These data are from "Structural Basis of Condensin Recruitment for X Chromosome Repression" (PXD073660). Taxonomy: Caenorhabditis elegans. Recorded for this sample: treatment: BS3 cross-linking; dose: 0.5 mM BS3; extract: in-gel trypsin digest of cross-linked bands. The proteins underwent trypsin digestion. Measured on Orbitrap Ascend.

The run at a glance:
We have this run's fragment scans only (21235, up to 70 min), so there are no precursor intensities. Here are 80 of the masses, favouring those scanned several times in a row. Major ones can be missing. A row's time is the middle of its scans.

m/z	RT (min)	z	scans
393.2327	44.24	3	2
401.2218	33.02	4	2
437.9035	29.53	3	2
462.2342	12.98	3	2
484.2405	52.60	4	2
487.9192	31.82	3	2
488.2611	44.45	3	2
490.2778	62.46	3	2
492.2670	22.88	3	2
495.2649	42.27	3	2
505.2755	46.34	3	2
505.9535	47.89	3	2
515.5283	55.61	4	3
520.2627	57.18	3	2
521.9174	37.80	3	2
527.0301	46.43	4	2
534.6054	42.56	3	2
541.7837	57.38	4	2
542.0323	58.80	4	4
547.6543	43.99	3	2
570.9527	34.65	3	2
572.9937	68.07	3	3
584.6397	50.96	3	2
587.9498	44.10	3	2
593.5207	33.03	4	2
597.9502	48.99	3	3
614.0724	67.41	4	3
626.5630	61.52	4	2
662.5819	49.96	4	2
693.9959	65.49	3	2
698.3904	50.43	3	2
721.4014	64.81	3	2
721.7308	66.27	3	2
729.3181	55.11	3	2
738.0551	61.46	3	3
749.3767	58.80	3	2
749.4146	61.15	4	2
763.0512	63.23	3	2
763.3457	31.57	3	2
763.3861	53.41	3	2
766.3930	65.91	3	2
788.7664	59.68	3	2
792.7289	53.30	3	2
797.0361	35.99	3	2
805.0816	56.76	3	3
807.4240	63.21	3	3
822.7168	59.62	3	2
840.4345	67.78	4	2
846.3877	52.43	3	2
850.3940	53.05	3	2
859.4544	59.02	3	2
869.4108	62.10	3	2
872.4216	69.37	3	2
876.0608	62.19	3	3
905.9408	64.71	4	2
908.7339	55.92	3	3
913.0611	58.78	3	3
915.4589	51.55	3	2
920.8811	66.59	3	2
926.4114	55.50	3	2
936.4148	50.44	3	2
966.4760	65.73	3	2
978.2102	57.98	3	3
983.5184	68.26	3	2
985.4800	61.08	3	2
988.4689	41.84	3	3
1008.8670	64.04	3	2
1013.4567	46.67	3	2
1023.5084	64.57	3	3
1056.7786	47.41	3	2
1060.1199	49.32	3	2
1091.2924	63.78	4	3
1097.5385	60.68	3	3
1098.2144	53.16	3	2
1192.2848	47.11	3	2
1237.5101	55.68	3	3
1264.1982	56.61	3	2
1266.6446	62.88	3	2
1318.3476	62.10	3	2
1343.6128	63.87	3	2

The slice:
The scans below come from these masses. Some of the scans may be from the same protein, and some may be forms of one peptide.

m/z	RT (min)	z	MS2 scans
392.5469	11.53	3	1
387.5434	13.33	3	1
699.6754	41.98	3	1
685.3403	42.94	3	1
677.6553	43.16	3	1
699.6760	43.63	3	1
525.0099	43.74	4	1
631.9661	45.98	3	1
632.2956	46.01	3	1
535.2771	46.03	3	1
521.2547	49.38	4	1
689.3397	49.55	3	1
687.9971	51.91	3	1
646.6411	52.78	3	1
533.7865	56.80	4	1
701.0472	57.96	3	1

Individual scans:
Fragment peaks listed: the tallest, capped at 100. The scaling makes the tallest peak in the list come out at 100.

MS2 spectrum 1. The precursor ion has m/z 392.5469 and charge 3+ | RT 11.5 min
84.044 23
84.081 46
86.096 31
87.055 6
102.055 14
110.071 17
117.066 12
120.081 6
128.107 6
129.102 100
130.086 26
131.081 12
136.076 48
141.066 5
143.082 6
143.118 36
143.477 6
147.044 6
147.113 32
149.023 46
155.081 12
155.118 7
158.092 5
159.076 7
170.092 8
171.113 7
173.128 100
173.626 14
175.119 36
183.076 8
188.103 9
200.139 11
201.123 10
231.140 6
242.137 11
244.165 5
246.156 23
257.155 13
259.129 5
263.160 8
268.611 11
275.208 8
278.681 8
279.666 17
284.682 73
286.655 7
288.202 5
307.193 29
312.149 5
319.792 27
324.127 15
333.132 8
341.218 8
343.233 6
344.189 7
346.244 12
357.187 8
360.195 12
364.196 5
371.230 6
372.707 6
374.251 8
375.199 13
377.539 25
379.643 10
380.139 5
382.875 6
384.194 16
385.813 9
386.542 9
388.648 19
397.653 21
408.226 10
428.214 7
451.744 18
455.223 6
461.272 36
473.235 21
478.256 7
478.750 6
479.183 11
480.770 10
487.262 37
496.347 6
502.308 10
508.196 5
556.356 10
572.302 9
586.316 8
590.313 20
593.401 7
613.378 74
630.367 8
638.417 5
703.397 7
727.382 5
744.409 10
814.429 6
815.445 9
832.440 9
Ranked matches:
#1 SAK[Carbamidomethyl]EIEDAKK (prob. 0.45)
#2 [Carbamidomethyl]-SAKEIEDAKK (prob. 0.25)
Localization is not certain.
Fragment matches, taking the likeliest candidate:
| m/z | ion |
|---|---|
| 84.044 | imm(E-H2O) |
| 84.081 | imm(K-NH3) |
| 86.096 | imm(L/I) |
| 102.055 | imm(E) |
| 129.102 | y(1)-H2O |
| 130.086 | y(1)-NH3 |
| 131.081 | a(2) |
| 141.066 | b(2)-H2O |
| 147.113 | y(1) |
| 159.076 | b(2) |
| 173.626 | y(3)++ |
| 231.140 | y(4)++ |
| 275.208 | y(2) |
| 286.655 | y(5)-H2O++ |
| 344.189 | b(3) |
| 346.244 | y(3) |
| 386.542 | prec-H2O+++ |
| 455.223 | b(4)-H2O |
| 461.272 | y(4) |
| 473.235 | b(4) |
| 572.302 | y(5)-H2O |
| 586.316 | b(5) |
| 590.313 | y(5) |
| 703.397 | y(6) |
| 814.429 | y(7)-H2O |
| 832.440 | y(7) |

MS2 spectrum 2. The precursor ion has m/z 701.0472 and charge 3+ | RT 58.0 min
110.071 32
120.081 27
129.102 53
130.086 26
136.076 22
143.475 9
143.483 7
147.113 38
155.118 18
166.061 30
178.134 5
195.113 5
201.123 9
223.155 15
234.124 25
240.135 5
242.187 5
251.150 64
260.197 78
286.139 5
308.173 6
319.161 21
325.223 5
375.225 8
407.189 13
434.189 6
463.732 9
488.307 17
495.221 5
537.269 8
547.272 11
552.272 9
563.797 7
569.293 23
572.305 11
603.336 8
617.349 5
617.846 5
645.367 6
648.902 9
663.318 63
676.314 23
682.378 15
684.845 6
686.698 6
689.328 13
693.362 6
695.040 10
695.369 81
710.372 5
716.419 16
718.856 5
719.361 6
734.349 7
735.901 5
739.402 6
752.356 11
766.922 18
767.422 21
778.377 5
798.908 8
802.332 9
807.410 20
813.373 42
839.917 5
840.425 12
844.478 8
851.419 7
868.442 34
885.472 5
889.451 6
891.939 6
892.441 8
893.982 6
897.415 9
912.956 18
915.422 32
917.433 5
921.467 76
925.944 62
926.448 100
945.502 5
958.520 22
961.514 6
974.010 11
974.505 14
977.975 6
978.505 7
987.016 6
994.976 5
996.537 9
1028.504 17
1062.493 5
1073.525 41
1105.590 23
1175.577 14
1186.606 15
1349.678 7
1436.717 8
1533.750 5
Ranked matches:
#1 [Delta:H(2)C(2)]-KGIEDLGEKFNQLDLDLK (prob. 0.85)
Fragment matches:
| m/z | ion |
|---|---|
| 120.081 | imm(F) |
| 129.102 | y(1)-H2O |
| 130.086 | y(1)-NH3 |
| 147.113 | y(1) |
| 155.118 | b(1) |
| 195.113 | b(2)-NH3 |
| 242.187 | y(2)-H2O |
| 260.197 | y(2) |
| 286.139 | internal DLG |
| 325.223 | b(3) |
| 375.225 | y(3) |
| 488.307 | y(4) |
| 552.272 | b(5)-NH3 |
| 563.797 | b(10)-NH3++ |
| 569.293 | b(5) |
| 572.305 | b(10)++ |
| 603.336 | y(5) |
| 617.349 | y(10)++ |
| 617.846 | y(10)++ iso1 |
| 682.378 | b(6) |
| 684.845 | b(12)-NH3++ |
| 693.362 | b(12)++ |
| 695.040 | prec-H2O+++ |
| 695.369 | prec-NH3+++ |
| 710.372 | y(12)++ |
| 716.419 | y(6) |
| 739.402 | b(7) |
| 766.922 | y(13)++ |
| 767.422 | y(13)++ iso1 |
| 807.410 | b(14)++ |
| 844.478 | y(7) |
| 851.419 | b(8)-NH3 |
| 868.442 | b(8) |
| 912.956 | b(16)-NH3++ |
| 921.467 | b(16)++ |
| 945.502 | y(16)++ |
| 958.520 | y(8) |
| 974.010 | y(17)++ |
| 974.505 | y(17)++ iso1 |
| 996.537 | b(9) |
| 1105.590 | y(9) |

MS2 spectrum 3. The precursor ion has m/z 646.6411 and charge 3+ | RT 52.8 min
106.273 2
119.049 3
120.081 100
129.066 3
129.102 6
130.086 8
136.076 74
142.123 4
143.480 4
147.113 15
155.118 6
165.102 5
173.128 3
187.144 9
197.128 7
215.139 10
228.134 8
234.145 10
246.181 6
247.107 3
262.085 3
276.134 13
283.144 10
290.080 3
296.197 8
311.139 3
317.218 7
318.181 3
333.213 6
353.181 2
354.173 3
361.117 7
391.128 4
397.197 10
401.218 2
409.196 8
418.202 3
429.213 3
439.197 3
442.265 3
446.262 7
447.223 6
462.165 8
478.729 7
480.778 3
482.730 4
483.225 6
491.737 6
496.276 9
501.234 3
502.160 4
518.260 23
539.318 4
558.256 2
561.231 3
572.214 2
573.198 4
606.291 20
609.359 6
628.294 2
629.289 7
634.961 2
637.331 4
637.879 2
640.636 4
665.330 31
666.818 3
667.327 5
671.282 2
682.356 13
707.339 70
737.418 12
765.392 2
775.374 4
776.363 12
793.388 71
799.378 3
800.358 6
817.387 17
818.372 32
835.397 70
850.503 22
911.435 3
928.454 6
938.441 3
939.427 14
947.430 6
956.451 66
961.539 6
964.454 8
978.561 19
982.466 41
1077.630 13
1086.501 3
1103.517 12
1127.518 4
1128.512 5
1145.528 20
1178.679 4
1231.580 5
Ranked matches:
#1 [Delta:H(2)C(2)]-KYEAFQYFQTC[Carbamidomethyl]EAVK (prob. 0.85)
Fragment matches:
| m/z | ion |
|---|---|
| 120.081 | imm(F) |
| 129.102 | y(1)-H2O |
| 130.086 | y(1)-NH3 |
| 136.076 | imm(Y) |
| 147.113 | y(1) |
| 155.118 | b(1) |
| 246.181 | y(2) |
| 262.085 | internal TC[Carbamidomethyl] |
| 276.134 | internal FQ |
| 283.144 | internal YF-CO |
| 290.080 | internal C[Carbamidomethyl]E |
| 311.139 | internal YF |
| 317.218 | y(3) |
| 318.181 | b(2) |
| 354.173 | y(6)++ |
| 361.117 | internal C[Carbamidomethyl]EA |
| 391.128 | internal TC[Carbamidomethyl]E |
| 397.197 | b(6)++ |
| 409.196 | y(7)-H2O++ |
| 418.202 | y(7)++ |
| 429.213 | b(3)-H2O |
| 439.197 | internal FQY |
| 446.262 | y(4) |
| 447.223 | b(3) |
| 462.165 | internal TC[Carbamidomethyl]EA |
| 478.729 | b(7)++ |
| 482.730 | y(8)-H2O++ |
| 483.225 | y(8)-NH3++ |
| 491.737 | y(8)++ |
| 501.234 | b(4)-NH3 |
| 518.260 | b(4) |
| 606.291 | y(5) |
| 628.294 | y(10)-H2O++ |
| 637.331 | a(5) |
| 640.636 | prec-H2O+++ |
| 665.330 | b(5) |
| 666.818 | b(10)++ |
| 707.339 | y(6) |
| 765.392 | a(6) |
| 775.374 | b(6)-H2O |
| 776.363 | b(6)-NH3 |
| 793.388 | b(6) |
| 817.387 | y(7)-H2O |
| 818.372 | y(7)-NH3 |
| 835.397 | y(7) |
| 928.454 | a(7) |
| 938.441 | b(7)-H2O |
| 939.427 | b(7)-NH3 |
| 956.451 | b(7) |
| 964.454 | y(8)-H2O |
| 982.466 | y(8) |
| 1086.501 | b(8)-NH3 |
| 1103.517 | b(8) |
| 1127.518 | y(9)-H2O |
| 1128.512 | y(9)-NH3 |
| 1145.528 | y(9) |
| 1231.580 | b(9) |

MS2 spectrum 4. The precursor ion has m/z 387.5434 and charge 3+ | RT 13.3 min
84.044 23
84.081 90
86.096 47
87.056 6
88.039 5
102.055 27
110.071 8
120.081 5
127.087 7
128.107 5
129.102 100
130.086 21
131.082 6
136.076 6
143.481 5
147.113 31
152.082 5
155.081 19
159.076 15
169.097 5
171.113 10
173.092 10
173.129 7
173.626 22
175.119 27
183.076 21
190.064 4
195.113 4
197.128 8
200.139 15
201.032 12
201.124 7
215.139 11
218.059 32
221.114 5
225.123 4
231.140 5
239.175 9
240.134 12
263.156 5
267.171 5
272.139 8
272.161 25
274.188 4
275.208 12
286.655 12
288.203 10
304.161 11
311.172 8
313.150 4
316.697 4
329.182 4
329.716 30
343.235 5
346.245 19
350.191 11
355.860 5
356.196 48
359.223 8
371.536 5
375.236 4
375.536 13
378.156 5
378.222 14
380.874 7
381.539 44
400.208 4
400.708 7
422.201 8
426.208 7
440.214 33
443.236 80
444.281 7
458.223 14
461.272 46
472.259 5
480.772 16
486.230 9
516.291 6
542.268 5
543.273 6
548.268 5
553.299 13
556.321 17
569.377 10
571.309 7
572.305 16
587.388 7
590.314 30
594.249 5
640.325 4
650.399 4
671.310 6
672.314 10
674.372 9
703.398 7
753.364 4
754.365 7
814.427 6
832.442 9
Ranked matches:
#1 [Acetyl]-SAKEIEDAKK (prob. 0.90)
Fragment matches:
| m/z | ion |
|---|---|
| 84.044 | imm(E-H2O) |
| 84.081 | imm(K-NH3) |
| 86.096 | imm(L/I) |
| 88.039 | imm(D) |
| 102.055 | a(1) |
| 129.102 | y(1)-H2O |
| 130.086 | y(1)-NH3 |
| 147.113 | y(1) |
| 173.092 | a(2) |
| 173.626 | y(3)++ |
| 183.076 | b(2)-H2O |
| 231.140 | y(4)++ |
| 275.208 | y(2) |
| 286.655 | y(5)-H2O++ |
| 311.172 | b(3)-H2O |
| 329.182 | b(3) |
| 346.245 | y(3) |
| 381.539 | prec-H2O+++ |
| 440.214 | b(4)-H2O |
| 458.223 | b(4) |
| 461.272 | y(4) |
| 472.259 | y(8)-NH3++ |
| 480.772 | y(8)++ |
| 516.291 | y(9)++ |
| 553.299 | b(5)-H2O |
| 571.309 | b(5) |
| 572.305 | y(5)-H2O |
| 590.314 | y(5) |
| 703.398 | y(6) |
| 814.427 | y(7)-H2O |
| 832.442 | y(7) |

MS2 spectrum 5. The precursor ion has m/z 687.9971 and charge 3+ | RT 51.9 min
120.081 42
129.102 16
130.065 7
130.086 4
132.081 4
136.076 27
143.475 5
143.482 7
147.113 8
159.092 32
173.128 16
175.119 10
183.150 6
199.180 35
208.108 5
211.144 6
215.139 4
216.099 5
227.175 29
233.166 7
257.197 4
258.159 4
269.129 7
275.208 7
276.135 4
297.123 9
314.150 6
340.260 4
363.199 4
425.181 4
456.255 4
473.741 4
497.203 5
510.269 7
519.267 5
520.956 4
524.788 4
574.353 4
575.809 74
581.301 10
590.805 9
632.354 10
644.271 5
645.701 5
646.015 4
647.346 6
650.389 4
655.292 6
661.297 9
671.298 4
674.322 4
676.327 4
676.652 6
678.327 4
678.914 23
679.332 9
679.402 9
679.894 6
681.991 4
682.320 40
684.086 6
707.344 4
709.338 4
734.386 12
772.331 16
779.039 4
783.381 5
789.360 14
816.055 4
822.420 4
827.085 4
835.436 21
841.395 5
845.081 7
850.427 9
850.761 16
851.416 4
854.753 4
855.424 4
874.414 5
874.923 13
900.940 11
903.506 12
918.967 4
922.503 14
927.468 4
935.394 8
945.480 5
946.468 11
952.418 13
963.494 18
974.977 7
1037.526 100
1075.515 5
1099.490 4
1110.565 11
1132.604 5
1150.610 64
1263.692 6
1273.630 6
Ranked matches: no peptide assigned

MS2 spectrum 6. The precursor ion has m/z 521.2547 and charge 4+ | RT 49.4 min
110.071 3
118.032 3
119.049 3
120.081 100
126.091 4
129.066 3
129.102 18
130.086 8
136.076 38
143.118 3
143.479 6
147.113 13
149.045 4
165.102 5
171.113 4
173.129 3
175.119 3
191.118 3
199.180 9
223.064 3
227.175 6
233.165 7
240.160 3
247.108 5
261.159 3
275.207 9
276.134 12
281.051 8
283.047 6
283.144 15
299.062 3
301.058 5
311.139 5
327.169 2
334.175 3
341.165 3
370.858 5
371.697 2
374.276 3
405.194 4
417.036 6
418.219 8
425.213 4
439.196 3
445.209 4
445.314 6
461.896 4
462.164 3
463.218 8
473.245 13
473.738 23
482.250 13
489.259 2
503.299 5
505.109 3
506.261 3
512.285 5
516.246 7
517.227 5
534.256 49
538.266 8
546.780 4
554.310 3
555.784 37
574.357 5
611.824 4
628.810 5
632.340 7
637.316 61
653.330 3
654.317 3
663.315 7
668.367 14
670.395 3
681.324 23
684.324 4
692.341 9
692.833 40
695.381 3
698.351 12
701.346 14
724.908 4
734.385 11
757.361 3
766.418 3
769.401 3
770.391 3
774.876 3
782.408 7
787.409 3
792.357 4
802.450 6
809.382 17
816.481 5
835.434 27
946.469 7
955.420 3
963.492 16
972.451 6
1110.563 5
Ranked matches:
#1 [Acetyl]-KYEAFQYFQTC[Carbamidomethyl]EAVKK (prob. 0.90)
Fragment matches:
| m/z | ion |
|---|---|
| 120.081 | imm(F) |
| 129.102 | y(1)-H2O |
| 130.086 | y(1)-NH3 |
| 136.076 | imm(Y) |
| 143.118 | a(1) |
| 147.113 | y(1) |
| 171.113 | b(1) |
| 275.207 | y(2) |
| 276.134 | internal FQ |
| 283.144 | internal YF-CO |
| 311.139 | internal YF |
| 334.175 | b(2) |
| 341.165 | b(5)++ |
| 370.858 | y(9)+++ |
| 374.276 | y(3) |
| 405.194 | b(6)++ |
| 418.219 | y(7)++ |
| 425.213 | y(10)+++ |
| 439.196 | internal FQY |
| 445.209 | b(3)-H2O |
| 445.314 | y(4) |
| 462.164 | internal TC[Carbamidomethyl]EA |
| 463.218 | b(3) |
| 473.245 | y(8)-H2O++ |
| 473.738 | y(8)-NH3++ |
| 482.250 | y(8)++ |
| 506.261 | a(4) |
| 516.246 | b(4)-H2O |
| 517.227 | b(4)-NH3 |
| 534.256 | b(4) |
| 546.780 | y(9)-H2O++ |
| 555.784 | y(9)++ |
| 574.357 | y(5) |
| 637.316 | y(10)++ |
| 653.330 | a(5) |
| 663.315 | b(5)-H2O |
| 681.324 | b(5) |
| 692.341 | y(11)-H2O++ |
| 692.833 | y(11)-NH3++ |
| 701.346 | y(11)++ |
| 734.385 | y(6) |
| 774.876 | y(12)++ |
| 792.357 | b(6)-NH3 |
| 809.382 | b(6) |
| 835.434 | y(7) |
| 946.469 | y(8)-NH3 |
| 955.420 | b(7)-NH3 |
| 963.492 | y(8) |
| 972.451 | b(7) |
| 1110.563 | y(9) |

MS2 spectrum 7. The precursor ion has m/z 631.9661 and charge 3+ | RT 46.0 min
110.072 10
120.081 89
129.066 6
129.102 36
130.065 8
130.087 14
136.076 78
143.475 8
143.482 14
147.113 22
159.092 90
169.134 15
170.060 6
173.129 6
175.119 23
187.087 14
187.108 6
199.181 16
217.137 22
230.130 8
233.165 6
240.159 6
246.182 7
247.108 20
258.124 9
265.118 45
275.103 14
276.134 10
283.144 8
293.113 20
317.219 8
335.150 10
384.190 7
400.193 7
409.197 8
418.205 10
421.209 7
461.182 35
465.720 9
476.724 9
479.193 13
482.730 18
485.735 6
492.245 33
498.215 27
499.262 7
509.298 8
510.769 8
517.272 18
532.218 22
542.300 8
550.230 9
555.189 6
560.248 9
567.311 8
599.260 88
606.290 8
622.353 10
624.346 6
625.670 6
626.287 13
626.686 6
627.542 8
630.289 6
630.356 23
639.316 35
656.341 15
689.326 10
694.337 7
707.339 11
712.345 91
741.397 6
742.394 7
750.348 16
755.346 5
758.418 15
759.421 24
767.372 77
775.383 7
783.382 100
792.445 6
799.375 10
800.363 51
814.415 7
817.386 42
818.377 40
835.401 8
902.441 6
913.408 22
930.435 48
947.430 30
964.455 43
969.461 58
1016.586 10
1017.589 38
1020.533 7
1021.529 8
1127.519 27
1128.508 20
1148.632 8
Ranked matches: no peptide assigned

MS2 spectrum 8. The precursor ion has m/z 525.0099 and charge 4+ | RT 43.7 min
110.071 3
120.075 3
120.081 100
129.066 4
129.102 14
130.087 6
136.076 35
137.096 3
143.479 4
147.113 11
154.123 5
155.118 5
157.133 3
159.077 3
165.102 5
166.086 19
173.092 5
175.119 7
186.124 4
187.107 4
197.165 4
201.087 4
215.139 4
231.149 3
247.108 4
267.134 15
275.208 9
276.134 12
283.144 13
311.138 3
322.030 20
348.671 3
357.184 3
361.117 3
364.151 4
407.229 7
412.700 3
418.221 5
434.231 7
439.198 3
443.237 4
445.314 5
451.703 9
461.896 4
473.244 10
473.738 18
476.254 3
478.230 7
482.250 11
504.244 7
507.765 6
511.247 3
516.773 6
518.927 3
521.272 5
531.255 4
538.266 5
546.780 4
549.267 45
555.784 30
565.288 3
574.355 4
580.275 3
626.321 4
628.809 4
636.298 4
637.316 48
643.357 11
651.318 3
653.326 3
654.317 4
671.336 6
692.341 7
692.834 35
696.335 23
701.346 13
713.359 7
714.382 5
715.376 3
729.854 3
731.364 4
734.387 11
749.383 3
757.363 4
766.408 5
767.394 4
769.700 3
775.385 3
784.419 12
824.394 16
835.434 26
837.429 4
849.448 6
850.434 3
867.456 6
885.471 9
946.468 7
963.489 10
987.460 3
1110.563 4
Ranked matches:
#1 [Carbamidomethyl]-KYEAFQYFQTC[Carbamidomethyl]EAVKK (prob. 0.45)
#2 K[Carbamidomethyl]YEAFQYFQTC[Carbamidomethyl]EAVKK (prob. 0.35)
#3 KYE[Carbamidomethyl]AFQYFQTC[Carbamidomethyl]EAVKK (prob. 0.05)
Localization is not certain.
Fragment matches, taking the likeliest candidate:
| m/z | ion |
|---|---|
| 120.081 | imm(F) |
| 129.102 | y(1)-H2O |
| 130.087 | y(1)-NH3 |
| 136.076 | imm(Y) |
| 147.113 | y(1) |
| 173.092 | internal EA-CO |
| 186.124 | b(1) |
| 201.087 | internal EA |
| 275.208 | y(2) |
| 276.134 | internal FQ |
| 283.144 | internal YF-CO |
| 311.138 | internal YF |
| 348.671 | b(5)++ |
| 361.117 | internal C[Carbamidomethyl]EA |
| 364.151 | internal YEA |
| 412.700 | b(6)++ |
| 418.221 | y(7)++ |
| 439.198 | internal FQY |
| 445.314 | y(4) |
| 473.244 | y(8)-H2O++ |
| 473.738 | y(8)-NH3++ |
| 478.230 | b(3) |
| 482.250 | y(8)++ |
| 521.272 | a(4) |
| 531.255 | b(4)-H2O |
| 546.780 | y(9)-H2O++ |
| 549.267 | b(4) |
| 555.784 | y(9)++ |
| 574.355 | y(5) |
| 628.809 | y(10)-NH3++ |
| 637.316 | y(10)++ |
| 692.341 | y(11)-H2O++ |
| 692.834 | y(11)-NH3++ |
| 696.335 | b(5) |
| 701.346 | y(11)++ |
| 734.387 | y(6) |
| 824.394 | b(6) |
| 835.434 | y(7) |
| 946.468 | y(8)-NH3 |
| 963.489 | y(8) |
| 987.460 | b(7) |
| 1110.563 | y(9) |

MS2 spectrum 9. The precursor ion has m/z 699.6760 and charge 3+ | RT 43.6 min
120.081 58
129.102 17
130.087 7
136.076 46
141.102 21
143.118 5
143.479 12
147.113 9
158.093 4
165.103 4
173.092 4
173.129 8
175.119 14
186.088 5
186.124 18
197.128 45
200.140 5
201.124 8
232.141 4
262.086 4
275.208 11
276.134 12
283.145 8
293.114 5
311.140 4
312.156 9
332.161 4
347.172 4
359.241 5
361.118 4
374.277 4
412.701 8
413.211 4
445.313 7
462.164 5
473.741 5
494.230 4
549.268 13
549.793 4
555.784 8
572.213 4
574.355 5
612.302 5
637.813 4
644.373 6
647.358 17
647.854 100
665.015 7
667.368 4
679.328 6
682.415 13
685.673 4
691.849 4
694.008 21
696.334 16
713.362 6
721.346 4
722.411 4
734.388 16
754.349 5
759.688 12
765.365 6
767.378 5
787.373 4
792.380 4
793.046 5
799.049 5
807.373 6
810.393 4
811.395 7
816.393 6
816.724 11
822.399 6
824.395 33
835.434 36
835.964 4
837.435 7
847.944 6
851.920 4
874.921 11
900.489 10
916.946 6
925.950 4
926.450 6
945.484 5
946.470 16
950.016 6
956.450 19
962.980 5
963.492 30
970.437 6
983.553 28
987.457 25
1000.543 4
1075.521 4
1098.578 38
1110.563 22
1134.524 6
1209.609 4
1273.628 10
Compared with scan 6, the neutral mass is about 15.02 Da heavier. The peaks in common include scan 6's y(3), y(4), y(5), y(6), y(7), y(8), y(9) and y(9)++. Moved by the same mass, divided by the ion's charge: that scan's b(4) to 549.268, b(5) to 696.334, b(6) to 824.395, b(6)++ to 412.701, b(7) to 987.457.
Ranked matches:
#1 K[Carbamidomethyl]YEAFQYFQTC[Carbamidomethyl]EAVKK (prob. 0.75)
#2 [Carbamidomethyl]-KYEAFQYFQTC[Carbamidomethyl]EAVKK (prob. 0.15)
Localization is not certain.
Fragment matches, taking the likeliest candidate:
| m/z | ion |
|---|---|
| 120.081 | imm(F) |
| 129.102 | y(1)-H2O |
| 130.087 | y(1)-NH3 |
| 136.076 | imm(Y) |
| 147.113 | y(1) |
| 262.086 | internal TC[Carbamidomethyl] |
| 275.208 | y(2) |
| 276.134 | internal FQ |
| 283.145 | internal YF-CO |
| 293.114 | internal YE |
| 311.140 | internal YF |
| 332.161 | b(2)-NH3 |
| 347.172 | internal AFQ |
| 361.118 | internal C[Carbamidomethyl]EA |
| 374.277 | y(3) |
| 412.701 | b(6)++ |
| 445.313 | y(4) |
| 462.164 | internal TC[Carbamidomethyl]EA |
| 473.741 | y(8)-NH3++ |
| 494.230 | b(7)++ |
| 549.268 | b(4) |
| 555.784 | y(9)++ |
| 574.355 | y(5) |
| 694.008 | prec-NH3+++ |
| 696.334 | b(5) |
| 734.388 | y(6) |
| 807.373 | b(6)-NH3 |
| 810.393 | y(13)++ |
| 824.395 | b(6) |
| 835.434 | y(7) |
| 874.921 | y(14)++ |
| 945.484 | y(8)-H2O |
| 946.470 | y(8)-NH3 |
| 956.450 | y(15)++ |
| 963.492 | y(8) |
| 970.437 | b(7)-NH3 |
| 987.457 | b(7) |
| 1110.563 | y(9) |
| 1134.524 | b(8) |
| 1273.628 | y(10) |

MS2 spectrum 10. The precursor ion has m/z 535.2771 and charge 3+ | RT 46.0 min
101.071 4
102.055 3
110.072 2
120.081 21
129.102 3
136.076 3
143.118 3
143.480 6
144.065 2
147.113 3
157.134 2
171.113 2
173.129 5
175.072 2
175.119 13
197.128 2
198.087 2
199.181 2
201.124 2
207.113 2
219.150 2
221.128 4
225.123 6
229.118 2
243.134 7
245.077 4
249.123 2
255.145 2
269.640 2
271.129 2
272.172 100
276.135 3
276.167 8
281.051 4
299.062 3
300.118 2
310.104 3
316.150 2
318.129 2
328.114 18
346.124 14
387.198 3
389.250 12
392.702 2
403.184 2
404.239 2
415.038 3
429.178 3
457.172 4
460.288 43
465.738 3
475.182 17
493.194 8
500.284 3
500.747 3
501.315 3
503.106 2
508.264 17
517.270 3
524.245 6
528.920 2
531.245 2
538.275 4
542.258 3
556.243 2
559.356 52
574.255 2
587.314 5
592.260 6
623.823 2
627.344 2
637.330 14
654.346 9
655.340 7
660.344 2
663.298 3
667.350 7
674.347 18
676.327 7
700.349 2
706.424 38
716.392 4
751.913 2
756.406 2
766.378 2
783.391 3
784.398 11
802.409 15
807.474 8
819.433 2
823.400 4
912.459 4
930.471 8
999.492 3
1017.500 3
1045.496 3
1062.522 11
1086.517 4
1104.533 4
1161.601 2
Ranked matches:
#1 [Acetyl]-EVDRIFQSSIDPR (prob. 0.80)
Fragment matches:
| m/z | ion |
|---|---|
| 101.071 | imm(Q) |
| 102.055 | imm(E) |
| 120.081 | imm(F) |
| 144.065 | a(1) |
| 175.119 | y(1) |
| 243.134 | a(2) |
| 255.145 | y(2)-NH3 |
| 271.129 | b(2) |
| 272.172 | y(2) |
| 316.150 | internal SID |
| 387.198 | y(3) |
| 392.702 | b(6)-H2O++ |
| 403.184 | internal SSID |
| 465.738 | b(7)++ |
| 500.284 | y(4) |
| 524.245 | b(4)-H2O |
| 542.258 | b(4) |
| 587.314 | y(5) |
| 627.344 | a(5) |
| 637.330 | b(5)-H2O |
| 655.340 | b(5) |
| 667.350 | y(11)++ |
| 674.347 | y(6) |
| 784.398 | b(6)-H2O |
| 802.409 | b(6) |
| 912.459 | b(7)-H2O |
| 930.471 | b(7) |
| 999.492 | b(8)-H2O |
| 1017.500 | b(8) |
| 1086.517 | b(9)-H2O |
| 1104.533 | b(9) |

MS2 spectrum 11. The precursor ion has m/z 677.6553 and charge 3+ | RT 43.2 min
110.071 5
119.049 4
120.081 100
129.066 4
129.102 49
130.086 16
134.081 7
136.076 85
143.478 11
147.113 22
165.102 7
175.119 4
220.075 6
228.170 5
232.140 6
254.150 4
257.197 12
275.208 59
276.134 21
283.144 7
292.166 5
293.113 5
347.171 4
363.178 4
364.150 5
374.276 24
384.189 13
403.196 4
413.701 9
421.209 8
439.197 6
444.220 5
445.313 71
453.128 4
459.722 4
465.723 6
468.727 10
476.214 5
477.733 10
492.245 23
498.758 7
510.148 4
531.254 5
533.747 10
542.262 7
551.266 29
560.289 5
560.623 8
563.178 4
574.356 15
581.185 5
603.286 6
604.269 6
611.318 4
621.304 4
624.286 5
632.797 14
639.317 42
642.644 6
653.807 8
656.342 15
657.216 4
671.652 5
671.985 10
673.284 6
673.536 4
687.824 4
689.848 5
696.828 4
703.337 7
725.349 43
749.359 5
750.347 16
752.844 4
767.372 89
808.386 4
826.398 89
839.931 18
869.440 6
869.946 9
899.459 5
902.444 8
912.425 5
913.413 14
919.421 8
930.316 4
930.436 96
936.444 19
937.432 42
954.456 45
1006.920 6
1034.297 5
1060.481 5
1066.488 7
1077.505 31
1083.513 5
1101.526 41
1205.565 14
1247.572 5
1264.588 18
Compared with scan 6, the neutral mass is about 51.05 Da lighter. Shared peaks include scan 6's y(1), y(2), y(3), y(4) and y(5).
Ranked matches:
#1 KYEAFQYFQTC[Trioxidation]EAVKK (prob. 0.90)
Fragment matches:
| m/z | ion |
|---|---|
| 120.081 | imm(F) |
| 129.102 | y(1)-H2O |
| 130.086 | y(1)-NH3 |
| 136.076 | imm(Y) |
| 147.113 | y(1) |
| 228.170 | internal VK |
| 257.197 | y(2)-H2O |
| 275.208 | y(2) |
| 276.134 | internal FQ |
| 292.166 | b(2) |
| 293.113 | internal YE |
| 347.171 | internal AFQ |
| 363.178 | y(6)++ |
| 364.150 | internal YEA |
| 374.276 | y(3) |
| 384.189 | b(6)++ |
| 403.196 | b(3)-H2O |
| 413.701 | y(7)++ |
| 421.209 | b(3) |
| 439.197 | internal FQY |
| 445.313 | y(4) |
| 453.128 | internal TC[Trioxidation]EA |
| 465.723 | b(7)++ |
| 468.727 | y(8)-H2O++ |
| 476.214 | internal EAFQ |
| 477.733 | y(8)++ |
| 492.245 | b(4) |
| 510.148 | internal QTC[Trioxidation]E |
| 542.262 | y(9)-H2O++ |
| 551.266 | y(9)++ |
| 574.356 | y(5) |
| 603.286 | b(9)++ |
| 611.318 | a(5) |
| 621.304 | b(5)-H2O |
| 624.286 | y(10)-NH3++ |
| 632.797 | y(10)++ |
| 639.317 | b(5) |
| 653.807 | b(10)++ |
| 671.652 | prec-H2O+++ |
| 671.985 | prec-NH3+++ |
| 687.824 | y(11)-H2O++ |
| 696.828 | y(11)++ |
| 725.349 | y(6) |
| 749.359 | b(6)-H2O |
| 750.347 | b(6)-NH3 |
| 767.372 | b(6) |
| 808.386 | y(7)-H2O |
| 826.398 | y(7) |
| 902.444 | a(7) |
| 912.425 | b(7)-H2O |
| 913.413 | b(7)-NH3 |
| 930.436 | b(7) |
| 936.444 | y(8)-H2O |
| 937.432 | y(8)-NH3 |
| 954.456 | y(8) |
| 1060.481 | b(8)-NH3 |
| 1077.505 | b(8) |
| 1083.513 | y(9)-H2O |
| 1101.526 | y(9) |
| 1205.565 | b(9) |
| 1247.572 | y(10)-NH3 |
| 1264.588 | y(10) |

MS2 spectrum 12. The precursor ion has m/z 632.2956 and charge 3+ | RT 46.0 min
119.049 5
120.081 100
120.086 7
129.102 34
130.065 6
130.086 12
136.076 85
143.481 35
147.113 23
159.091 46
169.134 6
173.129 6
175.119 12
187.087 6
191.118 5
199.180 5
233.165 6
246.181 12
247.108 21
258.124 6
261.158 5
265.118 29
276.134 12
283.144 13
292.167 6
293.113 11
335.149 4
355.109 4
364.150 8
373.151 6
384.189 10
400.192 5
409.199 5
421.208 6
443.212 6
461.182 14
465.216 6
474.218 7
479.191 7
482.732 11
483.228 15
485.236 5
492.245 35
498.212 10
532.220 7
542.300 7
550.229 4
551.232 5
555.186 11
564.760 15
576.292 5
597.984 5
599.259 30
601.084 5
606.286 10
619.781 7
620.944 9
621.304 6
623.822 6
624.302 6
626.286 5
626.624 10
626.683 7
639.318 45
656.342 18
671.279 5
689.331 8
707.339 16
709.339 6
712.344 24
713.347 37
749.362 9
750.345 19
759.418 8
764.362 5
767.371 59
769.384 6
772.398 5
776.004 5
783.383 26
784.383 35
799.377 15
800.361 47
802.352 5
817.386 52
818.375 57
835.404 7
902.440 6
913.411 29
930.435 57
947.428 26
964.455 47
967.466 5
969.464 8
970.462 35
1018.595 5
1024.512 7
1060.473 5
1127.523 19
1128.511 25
Compared with scan 3, this peptide measures about 43.04 Da lighter. Recurring here: scan 3's y(1), y(2), y(5) and y(6).
Ranked matches:
#1 KYEAFQYFQ[Ammonia-loss]TC[Carbamidomethyl]EAVK (prob. 0.70)
Fragment matches:
| m/z | ion |
|---|---|
| 120.081 | imm(F) |
| 129.102 | y(1)-H2O |
| 130.086 | y(1)-NH3 |
| 136.076 | imm(Y) |
| 147.113 | y(1) |
| 246.181 | y(2) |
| 265.118 | internal YE-CO |
| 276.134 | internal FQ |
| 292.167 | b(2) |
| 293.113 | internal YE |
| 364.150 | internal YEA |
| 384.189 | b(6)++ |
| 421.208 | b(3) |
| 474.218 | y(8)-H2O++ |
| 483.228 | y(8)++ |
| 492.245 | b(4) |
| 550.229 | internal QYFQ[Ammonia-loss] |
| 564.760 | y(9)++ |
| 606.286 | y(5) |
| 619.781 | y(10)-H2O++ |
| 621.304 | b(5)-H2O |
| 626.286 | prec-H2O+++ |
| 626.624 | prec-NH3+++ |
| 639.318 | b(5) |
| 689.331 | y(6)-H2O |
| 707.339 | y(6) |
| 749.362 | b(6)-H2O |
| 750.345 | b(6)-NH3 |
| 767.371 | b(6) |
| 800.361 | y(7)-H2O |
| 802.352 | y(13)++ |
| 818.375 | y(7) |
| 902.440 | a(7) |
| 913.411 | b(7)-NH3 |
| 930.435 | b(7) |
| 947.428 | y(8)-H2O |
| 1060.473 | b(8)-NH3 |
| 1128.511 | y(9) |

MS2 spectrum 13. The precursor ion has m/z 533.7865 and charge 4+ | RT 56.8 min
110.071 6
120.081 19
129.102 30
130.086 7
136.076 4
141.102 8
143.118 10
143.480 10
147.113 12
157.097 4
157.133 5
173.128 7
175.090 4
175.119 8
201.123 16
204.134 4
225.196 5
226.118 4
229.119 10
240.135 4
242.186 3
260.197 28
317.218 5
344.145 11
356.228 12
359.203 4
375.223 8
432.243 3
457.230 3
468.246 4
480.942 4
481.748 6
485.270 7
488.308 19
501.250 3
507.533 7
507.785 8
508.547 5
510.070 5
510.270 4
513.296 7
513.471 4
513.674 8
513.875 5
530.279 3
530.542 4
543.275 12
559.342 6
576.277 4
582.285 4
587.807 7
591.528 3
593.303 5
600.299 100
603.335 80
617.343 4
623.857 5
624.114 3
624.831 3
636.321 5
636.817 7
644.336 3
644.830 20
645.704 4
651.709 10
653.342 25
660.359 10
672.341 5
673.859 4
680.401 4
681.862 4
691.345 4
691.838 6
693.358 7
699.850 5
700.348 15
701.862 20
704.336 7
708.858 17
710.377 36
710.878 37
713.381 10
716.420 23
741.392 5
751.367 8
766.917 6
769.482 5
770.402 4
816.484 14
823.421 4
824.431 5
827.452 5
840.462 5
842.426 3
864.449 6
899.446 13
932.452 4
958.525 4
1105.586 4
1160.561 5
Ranked matches:
#1 [Carbamidomethyl]-KGIEDLGEKFNQLDLDLK (prob. 0.50)
#2 K[Carbamidomethyl]GIEDLGEKFNQLDLDLK (prob. 0.25)
Localization is not certain.
Fragment matches, taking the likeliest candidate:
| m/z | ion |
|---|---|
| 120.081 | imm(F) |
| 129.102 | y(1)-H2O |
| 130.086 | y(1)-NH3 |
| 147.113 | y(1) |
| 201.123 | internal DL-CO |
| 226.118 | b(2)-NH3 |
| 229.119 | internal DL |
| 242.186 | y(2)-H2O |
| 260.197 | y(2) |
| 344.145 | internal DLD |
| 356.228 | b(3) |
| 375.223 | y(3) |
| 457.230 | internal LDLD |
| 468.246 | b(4)-NH3 |
| 485.270 | b(4) |
| 488.308 | y(4) |
| 582.285 | b(5)-H2O |
| 587.807 | b(10)++ |
| 600.299 | b(5) |
| 603.335 | y(5) |
| 617.343 | y(10)++ |
| 636.321 | b(11)-NH3++ |
| 644.830 | b(11)++ |
| 681.862 | y(11)++ |
| 699.850 | b(12)-H2O++ |
| 700.348 | b(12)-NH3++ |
| 701.862 | y(12)-NH3++ |
| 708.858 | b(12)++ |
| 710.377 | y(12)++ |
| 710.878 | y(12)++ iso1 |
| 713.381 | b(6) |
| 716.420 | y(6) |
| 766.917 | y(13)++ |
| 770.402 | b(7) |
| 824.431 | y(14)++ |
| 827.452 | y(7)-NH3 |
| 899.446 | b(8) |
| 958.525 | y(8) |
| 1105.586 | y(9) |

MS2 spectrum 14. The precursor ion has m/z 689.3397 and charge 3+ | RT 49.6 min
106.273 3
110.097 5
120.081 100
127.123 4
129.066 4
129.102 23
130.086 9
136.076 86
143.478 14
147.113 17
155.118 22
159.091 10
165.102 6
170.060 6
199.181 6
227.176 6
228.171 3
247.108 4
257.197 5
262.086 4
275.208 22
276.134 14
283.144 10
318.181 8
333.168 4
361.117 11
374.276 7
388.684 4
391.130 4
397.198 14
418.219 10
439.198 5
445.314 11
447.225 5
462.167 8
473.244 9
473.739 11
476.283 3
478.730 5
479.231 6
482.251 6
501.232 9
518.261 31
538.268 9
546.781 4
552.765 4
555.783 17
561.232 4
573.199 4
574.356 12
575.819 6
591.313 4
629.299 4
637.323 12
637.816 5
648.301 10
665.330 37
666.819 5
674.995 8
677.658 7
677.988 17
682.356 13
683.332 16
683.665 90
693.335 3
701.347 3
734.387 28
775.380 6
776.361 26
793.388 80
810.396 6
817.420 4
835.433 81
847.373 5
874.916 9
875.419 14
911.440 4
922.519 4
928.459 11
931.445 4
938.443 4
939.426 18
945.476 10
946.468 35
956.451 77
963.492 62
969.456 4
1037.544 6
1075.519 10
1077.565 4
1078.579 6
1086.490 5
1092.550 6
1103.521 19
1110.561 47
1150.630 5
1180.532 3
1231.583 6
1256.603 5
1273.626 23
Against scan 3, the neutral mass is about 128.10 Da heavier. Recurring here: that scan's b(6), b(6)++, b(7), b(7)++, b(8), b(9), b(10)++ and y(1). Shifted by that mass: scan 3's y(2) to 374.276 (y(3) here), y(3) to 445.314 (y(4) here), y(4) to 574.356 (y(5) here), y(5) to 734.387 (y(6) here), y(6) to 835.433 (y(7) here).
Ranked matches:
#1 [Delta:H(2)C(2)]-KYEAFQYFQTC[Carbamidomethyl]EAVKK (prob. 0.85)
Fragment matches:
| m/z | ion |
|---|---|
| 120.081 | imm(F) |
| 127.123 | a(1) |
| 129.102 | y(1)-H2O |
| 130.086 | y(1)-NH3 |
| 136.076 | imm(Y) |
| 147.113 | y(1) |
| 155.118 | b(1) |
| 228.171 | internal VK |
| 257.197 | y(2)-H2O |
| 262.086 | internal TC[Carbamidomethyl] |
| 275.208 | y(2) |
| 276.134 | internal FQ |
| 318.181 | b(2) |
| 333.168 | b(5)++ |
| 361.117 | internal C[Carbamidomethyl]EA |
| 374.276 | y(3) |
| 388.684 | b(6)-NH3++ |
| 391.130 | internal TC[Carbamidomethyl]E |
| 397.198 | b(6)++ |
| 418.219 | y(7)++ |
| 439.198 | internal FQY |
| 445.314 | y(4) |
| 447.225 | b(3) |
| 462.167 | internal TC[Carbamidomethyl]EA |
| 473.244 | y(8)-H2O++ |
| 473.739 | y(8)-NH3++ |
| 478.730 | b(7)++ |
| 479.231 | b(7)++ iso1 |
| 482.251 | y(8)++ |
| 501.232 | b(4)-NH3 |
| 518.261 | b(4) |
| 546.781 | y(9)-H2O++ |
| 555.783 | y(9)++ |
| 574.356 | y(5) |
| 637.323 | y(10)++ |
| 648.301 | b(5)-NH3 |
| 665.330 | b(5) |
| 666.819 | b(10)++ |
| 683.332 | prec-H2O+++ |
| 683.665 | prec-NH3+++ |
| 701.347 | y(11)++ |
| 734.387 | y(6) |
| 775.380 | b(6)-H2O |
| 776.361 | b(6)-NH3 |
| 793.388 | b(6) |
| 810.396 | y(13)++ |
| 817.420 | y(7)-H2O |
| 835.433 | y(7) |
| 874.916 | y(14)++ |
| 875.419 | y(14)++ iso1 |
| 928.459 | a(7) |
| 938.443 | b(7)-H2O |
| 939.426 | b(7)-NH3 |
| 945.476 | y(8)-H2O |
| 946.468 | y(8)-NH3 |
| 956.451 | b(7) |
| 963.492 | y(8) |
| 1075.519 | a(8) |
| 1086.490 | b(8)-NH3 |
| 1092.550 | y(9)-H2O |
| 1103.521 | b(8) |
| 1110.561 | y(9) |
| 1231.583 | b(9) |
| 1256.603 | y(10)-NH3 |
| 1273.626 | y(10) |

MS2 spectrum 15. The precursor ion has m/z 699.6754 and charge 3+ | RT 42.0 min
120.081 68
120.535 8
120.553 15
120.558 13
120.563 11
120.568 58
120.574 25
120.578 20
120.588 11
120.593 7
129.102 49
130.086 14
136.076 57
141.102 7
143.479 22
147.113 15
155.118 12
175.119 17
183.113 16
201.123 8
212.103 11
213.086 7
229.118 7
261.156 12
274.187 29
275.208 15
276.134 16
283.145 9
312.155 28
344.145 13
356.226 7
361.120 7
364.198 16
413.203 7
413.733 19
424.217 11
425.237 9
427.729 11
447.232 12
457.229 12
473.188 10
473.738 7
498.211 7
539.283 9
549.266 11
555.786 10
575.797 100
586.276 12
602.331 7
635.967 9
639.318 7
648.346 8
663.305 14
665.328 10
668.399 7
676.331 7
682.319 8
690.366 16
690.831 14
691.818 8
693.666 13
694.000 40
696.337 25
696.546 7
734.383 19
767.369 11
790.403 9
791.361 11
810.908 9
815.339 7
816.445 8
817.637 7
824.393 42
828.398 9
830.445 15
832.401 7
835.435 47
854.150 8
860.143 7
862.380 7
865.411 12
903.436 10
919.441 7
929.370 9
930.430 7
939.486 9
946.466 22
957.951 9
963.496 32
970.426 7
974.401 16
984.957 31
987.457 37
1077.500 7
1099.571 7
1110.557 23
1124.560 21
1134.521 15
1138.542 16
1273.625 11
Against scan 6, this peptide measures about 15.01 Da heavier. Shared peaks include that scan's y(1), y(2), y(6), y(7), y(8), y(9) and y(9)++. Moved by the same mass: scan 6's b(4) to 549.266, b(5) to 696.337, b(6) to 824.393, b(7) to 987.457.
Ranked matches:
#1 KYE[Carbamidomethyl]AFQYFQTC[Carbamidomethyl]EAVKK (prob. 0.70)
Fragment matches:
| m/z | ion |
|---|---|
| 120.081 | imm(F) |
| 129.102 | y(1)-H2O |
| 130.086 | y(1)-NH3 |
| 136.076 | imm(Y) |
| 147.113 | y(1) |
| 275.208 | y(2) |
| 361.120 | internal C[Carbamidomethyl]EA |
| 473.738 | y(8)-NH3++ |
| 549.266 | b(4) |
| 555.786 | y(9)++ |
| 682.319 | b(10)++ |
| 693.666 | prec-H2O+++ |
| 694.000 | prec-NH3+++ |
| 696.337 | b(5) |
| 734.383 | y(6) |
| 824.393 | b(6) |
| 835.435 | y(7) |
| 862.380 | b(13)++ |
| 903.436 | y(14)++ |
| 946.466 | y(8)-NH3 |
| 963.496 | y(8) |
| 970.426 | b(7)-NH3 |
| 984.957 | y(15)++ |
| 987.457 | b(7) |
| 1110.557 | y(9) |
| 1134.521 | b(8) |
| 1273.625 | y(10) |

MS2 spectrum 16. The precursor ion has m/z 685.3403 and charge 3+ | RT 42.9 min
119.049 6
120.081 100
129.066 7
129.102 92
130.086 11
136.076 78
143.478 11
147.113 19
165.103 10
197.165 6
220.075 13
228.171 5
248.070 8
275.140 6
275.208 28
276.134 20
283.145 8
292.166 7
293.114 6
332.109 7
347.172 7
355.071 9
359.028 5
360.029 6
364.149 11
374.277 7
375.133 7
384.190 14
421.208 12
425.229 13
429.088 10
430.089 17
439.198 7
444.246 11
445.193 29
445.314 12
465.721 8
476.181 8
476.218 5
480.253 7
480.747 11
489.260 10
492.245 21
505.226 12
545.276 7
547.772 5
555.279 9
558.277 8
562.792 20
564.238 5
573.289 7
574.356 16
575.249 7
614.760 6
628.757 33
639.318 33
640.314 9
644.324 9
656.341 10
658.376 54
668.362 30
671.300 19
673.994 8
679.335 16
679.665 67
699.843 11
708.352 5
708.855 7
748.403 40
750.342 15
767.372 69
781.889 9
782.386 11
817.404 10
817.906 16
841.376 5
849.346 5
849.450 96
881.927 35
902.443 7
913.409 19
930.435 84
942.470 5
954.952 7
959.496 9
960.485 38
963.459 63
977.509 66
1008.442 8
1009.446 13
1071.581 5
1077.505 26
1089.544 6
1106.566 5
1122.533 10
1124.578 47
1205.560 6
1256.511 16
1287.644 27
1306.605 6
Relative to scan 14, this peptide measures about 12.00 Da lighter. Recurring here: scan 14's y(1), y(2), y(3), y(4) and y(5).
Ranked matches:
#1 KYEAFQYFQTC[Propionamide]EAVKK (prob. 0.90)
Fragment matches:
| m/z | ion |
|---|---|
| 120.081 | imm(F) |
| 129.102 | y(1)-H2O |
| 130.086 | y(1)-NH3 |
| 136.076 | imm(Y) |
| 147.113 | y(1) |
| 228.171 | internal VK |
| 275.140 | b(2)-NH3 |
| 275.208 | y(2) |
| 276.134 | internal FQ |
| 292.166 | b(2) |
| 293.114 | internal YE |
| 347.172 | internal AFQ |
| 364.149 | internal YEA |
| 374.277 | y(3) |
| 375.133 | internal C[Propionamide]EA |
| 384.190 | b(6)++ |
| 421.208 | b(3) |
| 425.229 | y(7)++ |
| 439.198 | internal FQY |
| 445.314 | y(4) |
| 465.721 | b(7)++ |
| 476.181 | internal TC[Propionamide]EA |
| 476.218 | internal EAFQ |
| 480.253 | y(8)-H2O++ |
| 480.747 | y(8)-NH3++ |
| 489.260 | y(8)++ |
| 492.245 | b(4) |
| 545.276 | y(13)+++ |
| 562.792 | y(9)++ |
| 574.356 | y(5) |
| 639.318 | b(5) |
| 644.324 | y(10)++ |
| 679.335 | prec-H2O+++ |
| 679.665 | prec-NH3+++ |
| 699.843 | y(11)-NH3++ |
| 708.352 | y(11)++ |
| 708.855 | y(11)++ iso1 |
| 748.403 | y(6) |
| 750.342 | b(6)-NH3 |
| 767.372 | b(6) |
| 781.889 | y(12)++ |
| 782.386 | y(12)++ iso1 |
| 817.404 | y(13)++ |
| 817.906 | y(13)++ iso1 |
| 849.450 | y(7) |
| 881.927 | y(14)++ |
| 902.443 | a(7) |
| 913.409 | b(7)-NH3 |
| 930.435 | b(7) |
| 954.952 | y(15)-NH3++ |
| 959.496 | y(8)-H2O |
| 960.485 | y(8)-NH3 |
| 963.459 | y(15)++ |
| 977.509 | y(8) |
| 1077.505 | b(8) |
| 1106.566 | y(9)-H2O |
| 1124.578 | y(9) |
| 1205.560 | b(9) |
| 1287.644 | y(10) |
| 1306.605 | b(10) |

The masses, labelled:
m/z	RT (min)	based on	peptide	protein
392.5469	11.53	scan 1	SAK[Carbamidomethyl]EIEDAKK (only a guess)	mix-1, if the peptide is right
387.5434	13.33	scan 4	[Acetyl]-SAKEIEDAKK	mix-1
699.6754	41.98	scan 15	KYE[Carbamidomethyl]AFQYFQTC[Carbamidomethyl]EAVKK (uncertain)	mix-1, if the peptide is right
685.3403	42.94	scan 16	KYEAFQYFQTC[Propionamide]EAVKK	mix-1
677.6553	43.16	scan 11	KYEAFQYFQTC[Trioxidation]EAVKK	mix-1
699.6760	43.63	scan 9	K[Carbamidomethyl]YEAFQYFQTC[Carbamidomethyl]EAVKK (site uncertain)	mix-1
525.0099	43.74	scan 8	[Carbamidomethyl]-KYEAFQYFQTC[Carbamidomethyl]EAVKK (site uncertain)	mix-1
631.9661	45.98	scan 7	not assigned	-
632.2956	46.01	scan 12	KYEAFQYFQ[Ammonia-loss]TC[Carbamidomethyl]EAVK (uncertain)	mix-1, if the peptide is right
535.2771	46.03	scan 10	[Acetyl]-EVDRIFQSSIDPR (uncertain)	mix-1, if the peptide is right
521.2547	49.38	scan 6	[Acetyl]-KYEAFQYFQTC[Carbamidomethyl]EAVKK	mix-1
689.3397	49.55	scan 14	[Delta:H(2)C(2)]-KYEAFQYFQTC[Carbamidomethyl]EAVKK	mix-1
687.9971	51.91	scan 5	not assigned	-
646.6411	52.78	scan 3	[Delta:H(2)C(2)]-KYEAFQYFQTC[Carbamidomethyl]EAVK	mix-1
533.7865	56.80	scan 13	[Carbamidomethyl]-KGIEDLGEKFNQLDLDLK (only a guess)	mix-1, if the peptide is right
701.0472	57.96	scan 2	[Delta:H(2)C(2)]-KGIEDLGEKFNQLDLDLK	mix-1

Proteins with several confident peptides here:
- Scans 2, 3, 4, 6, 8, 9, 11, 14 and 16: 4 peptides of Mitotic chromosome and X-chromosome-associated protein mix-1 (mix-1, Q09591). These scans cover residues 234-276 of its 1244 residues. Scans 1, 10, 12, 13 and 15 may belong here too.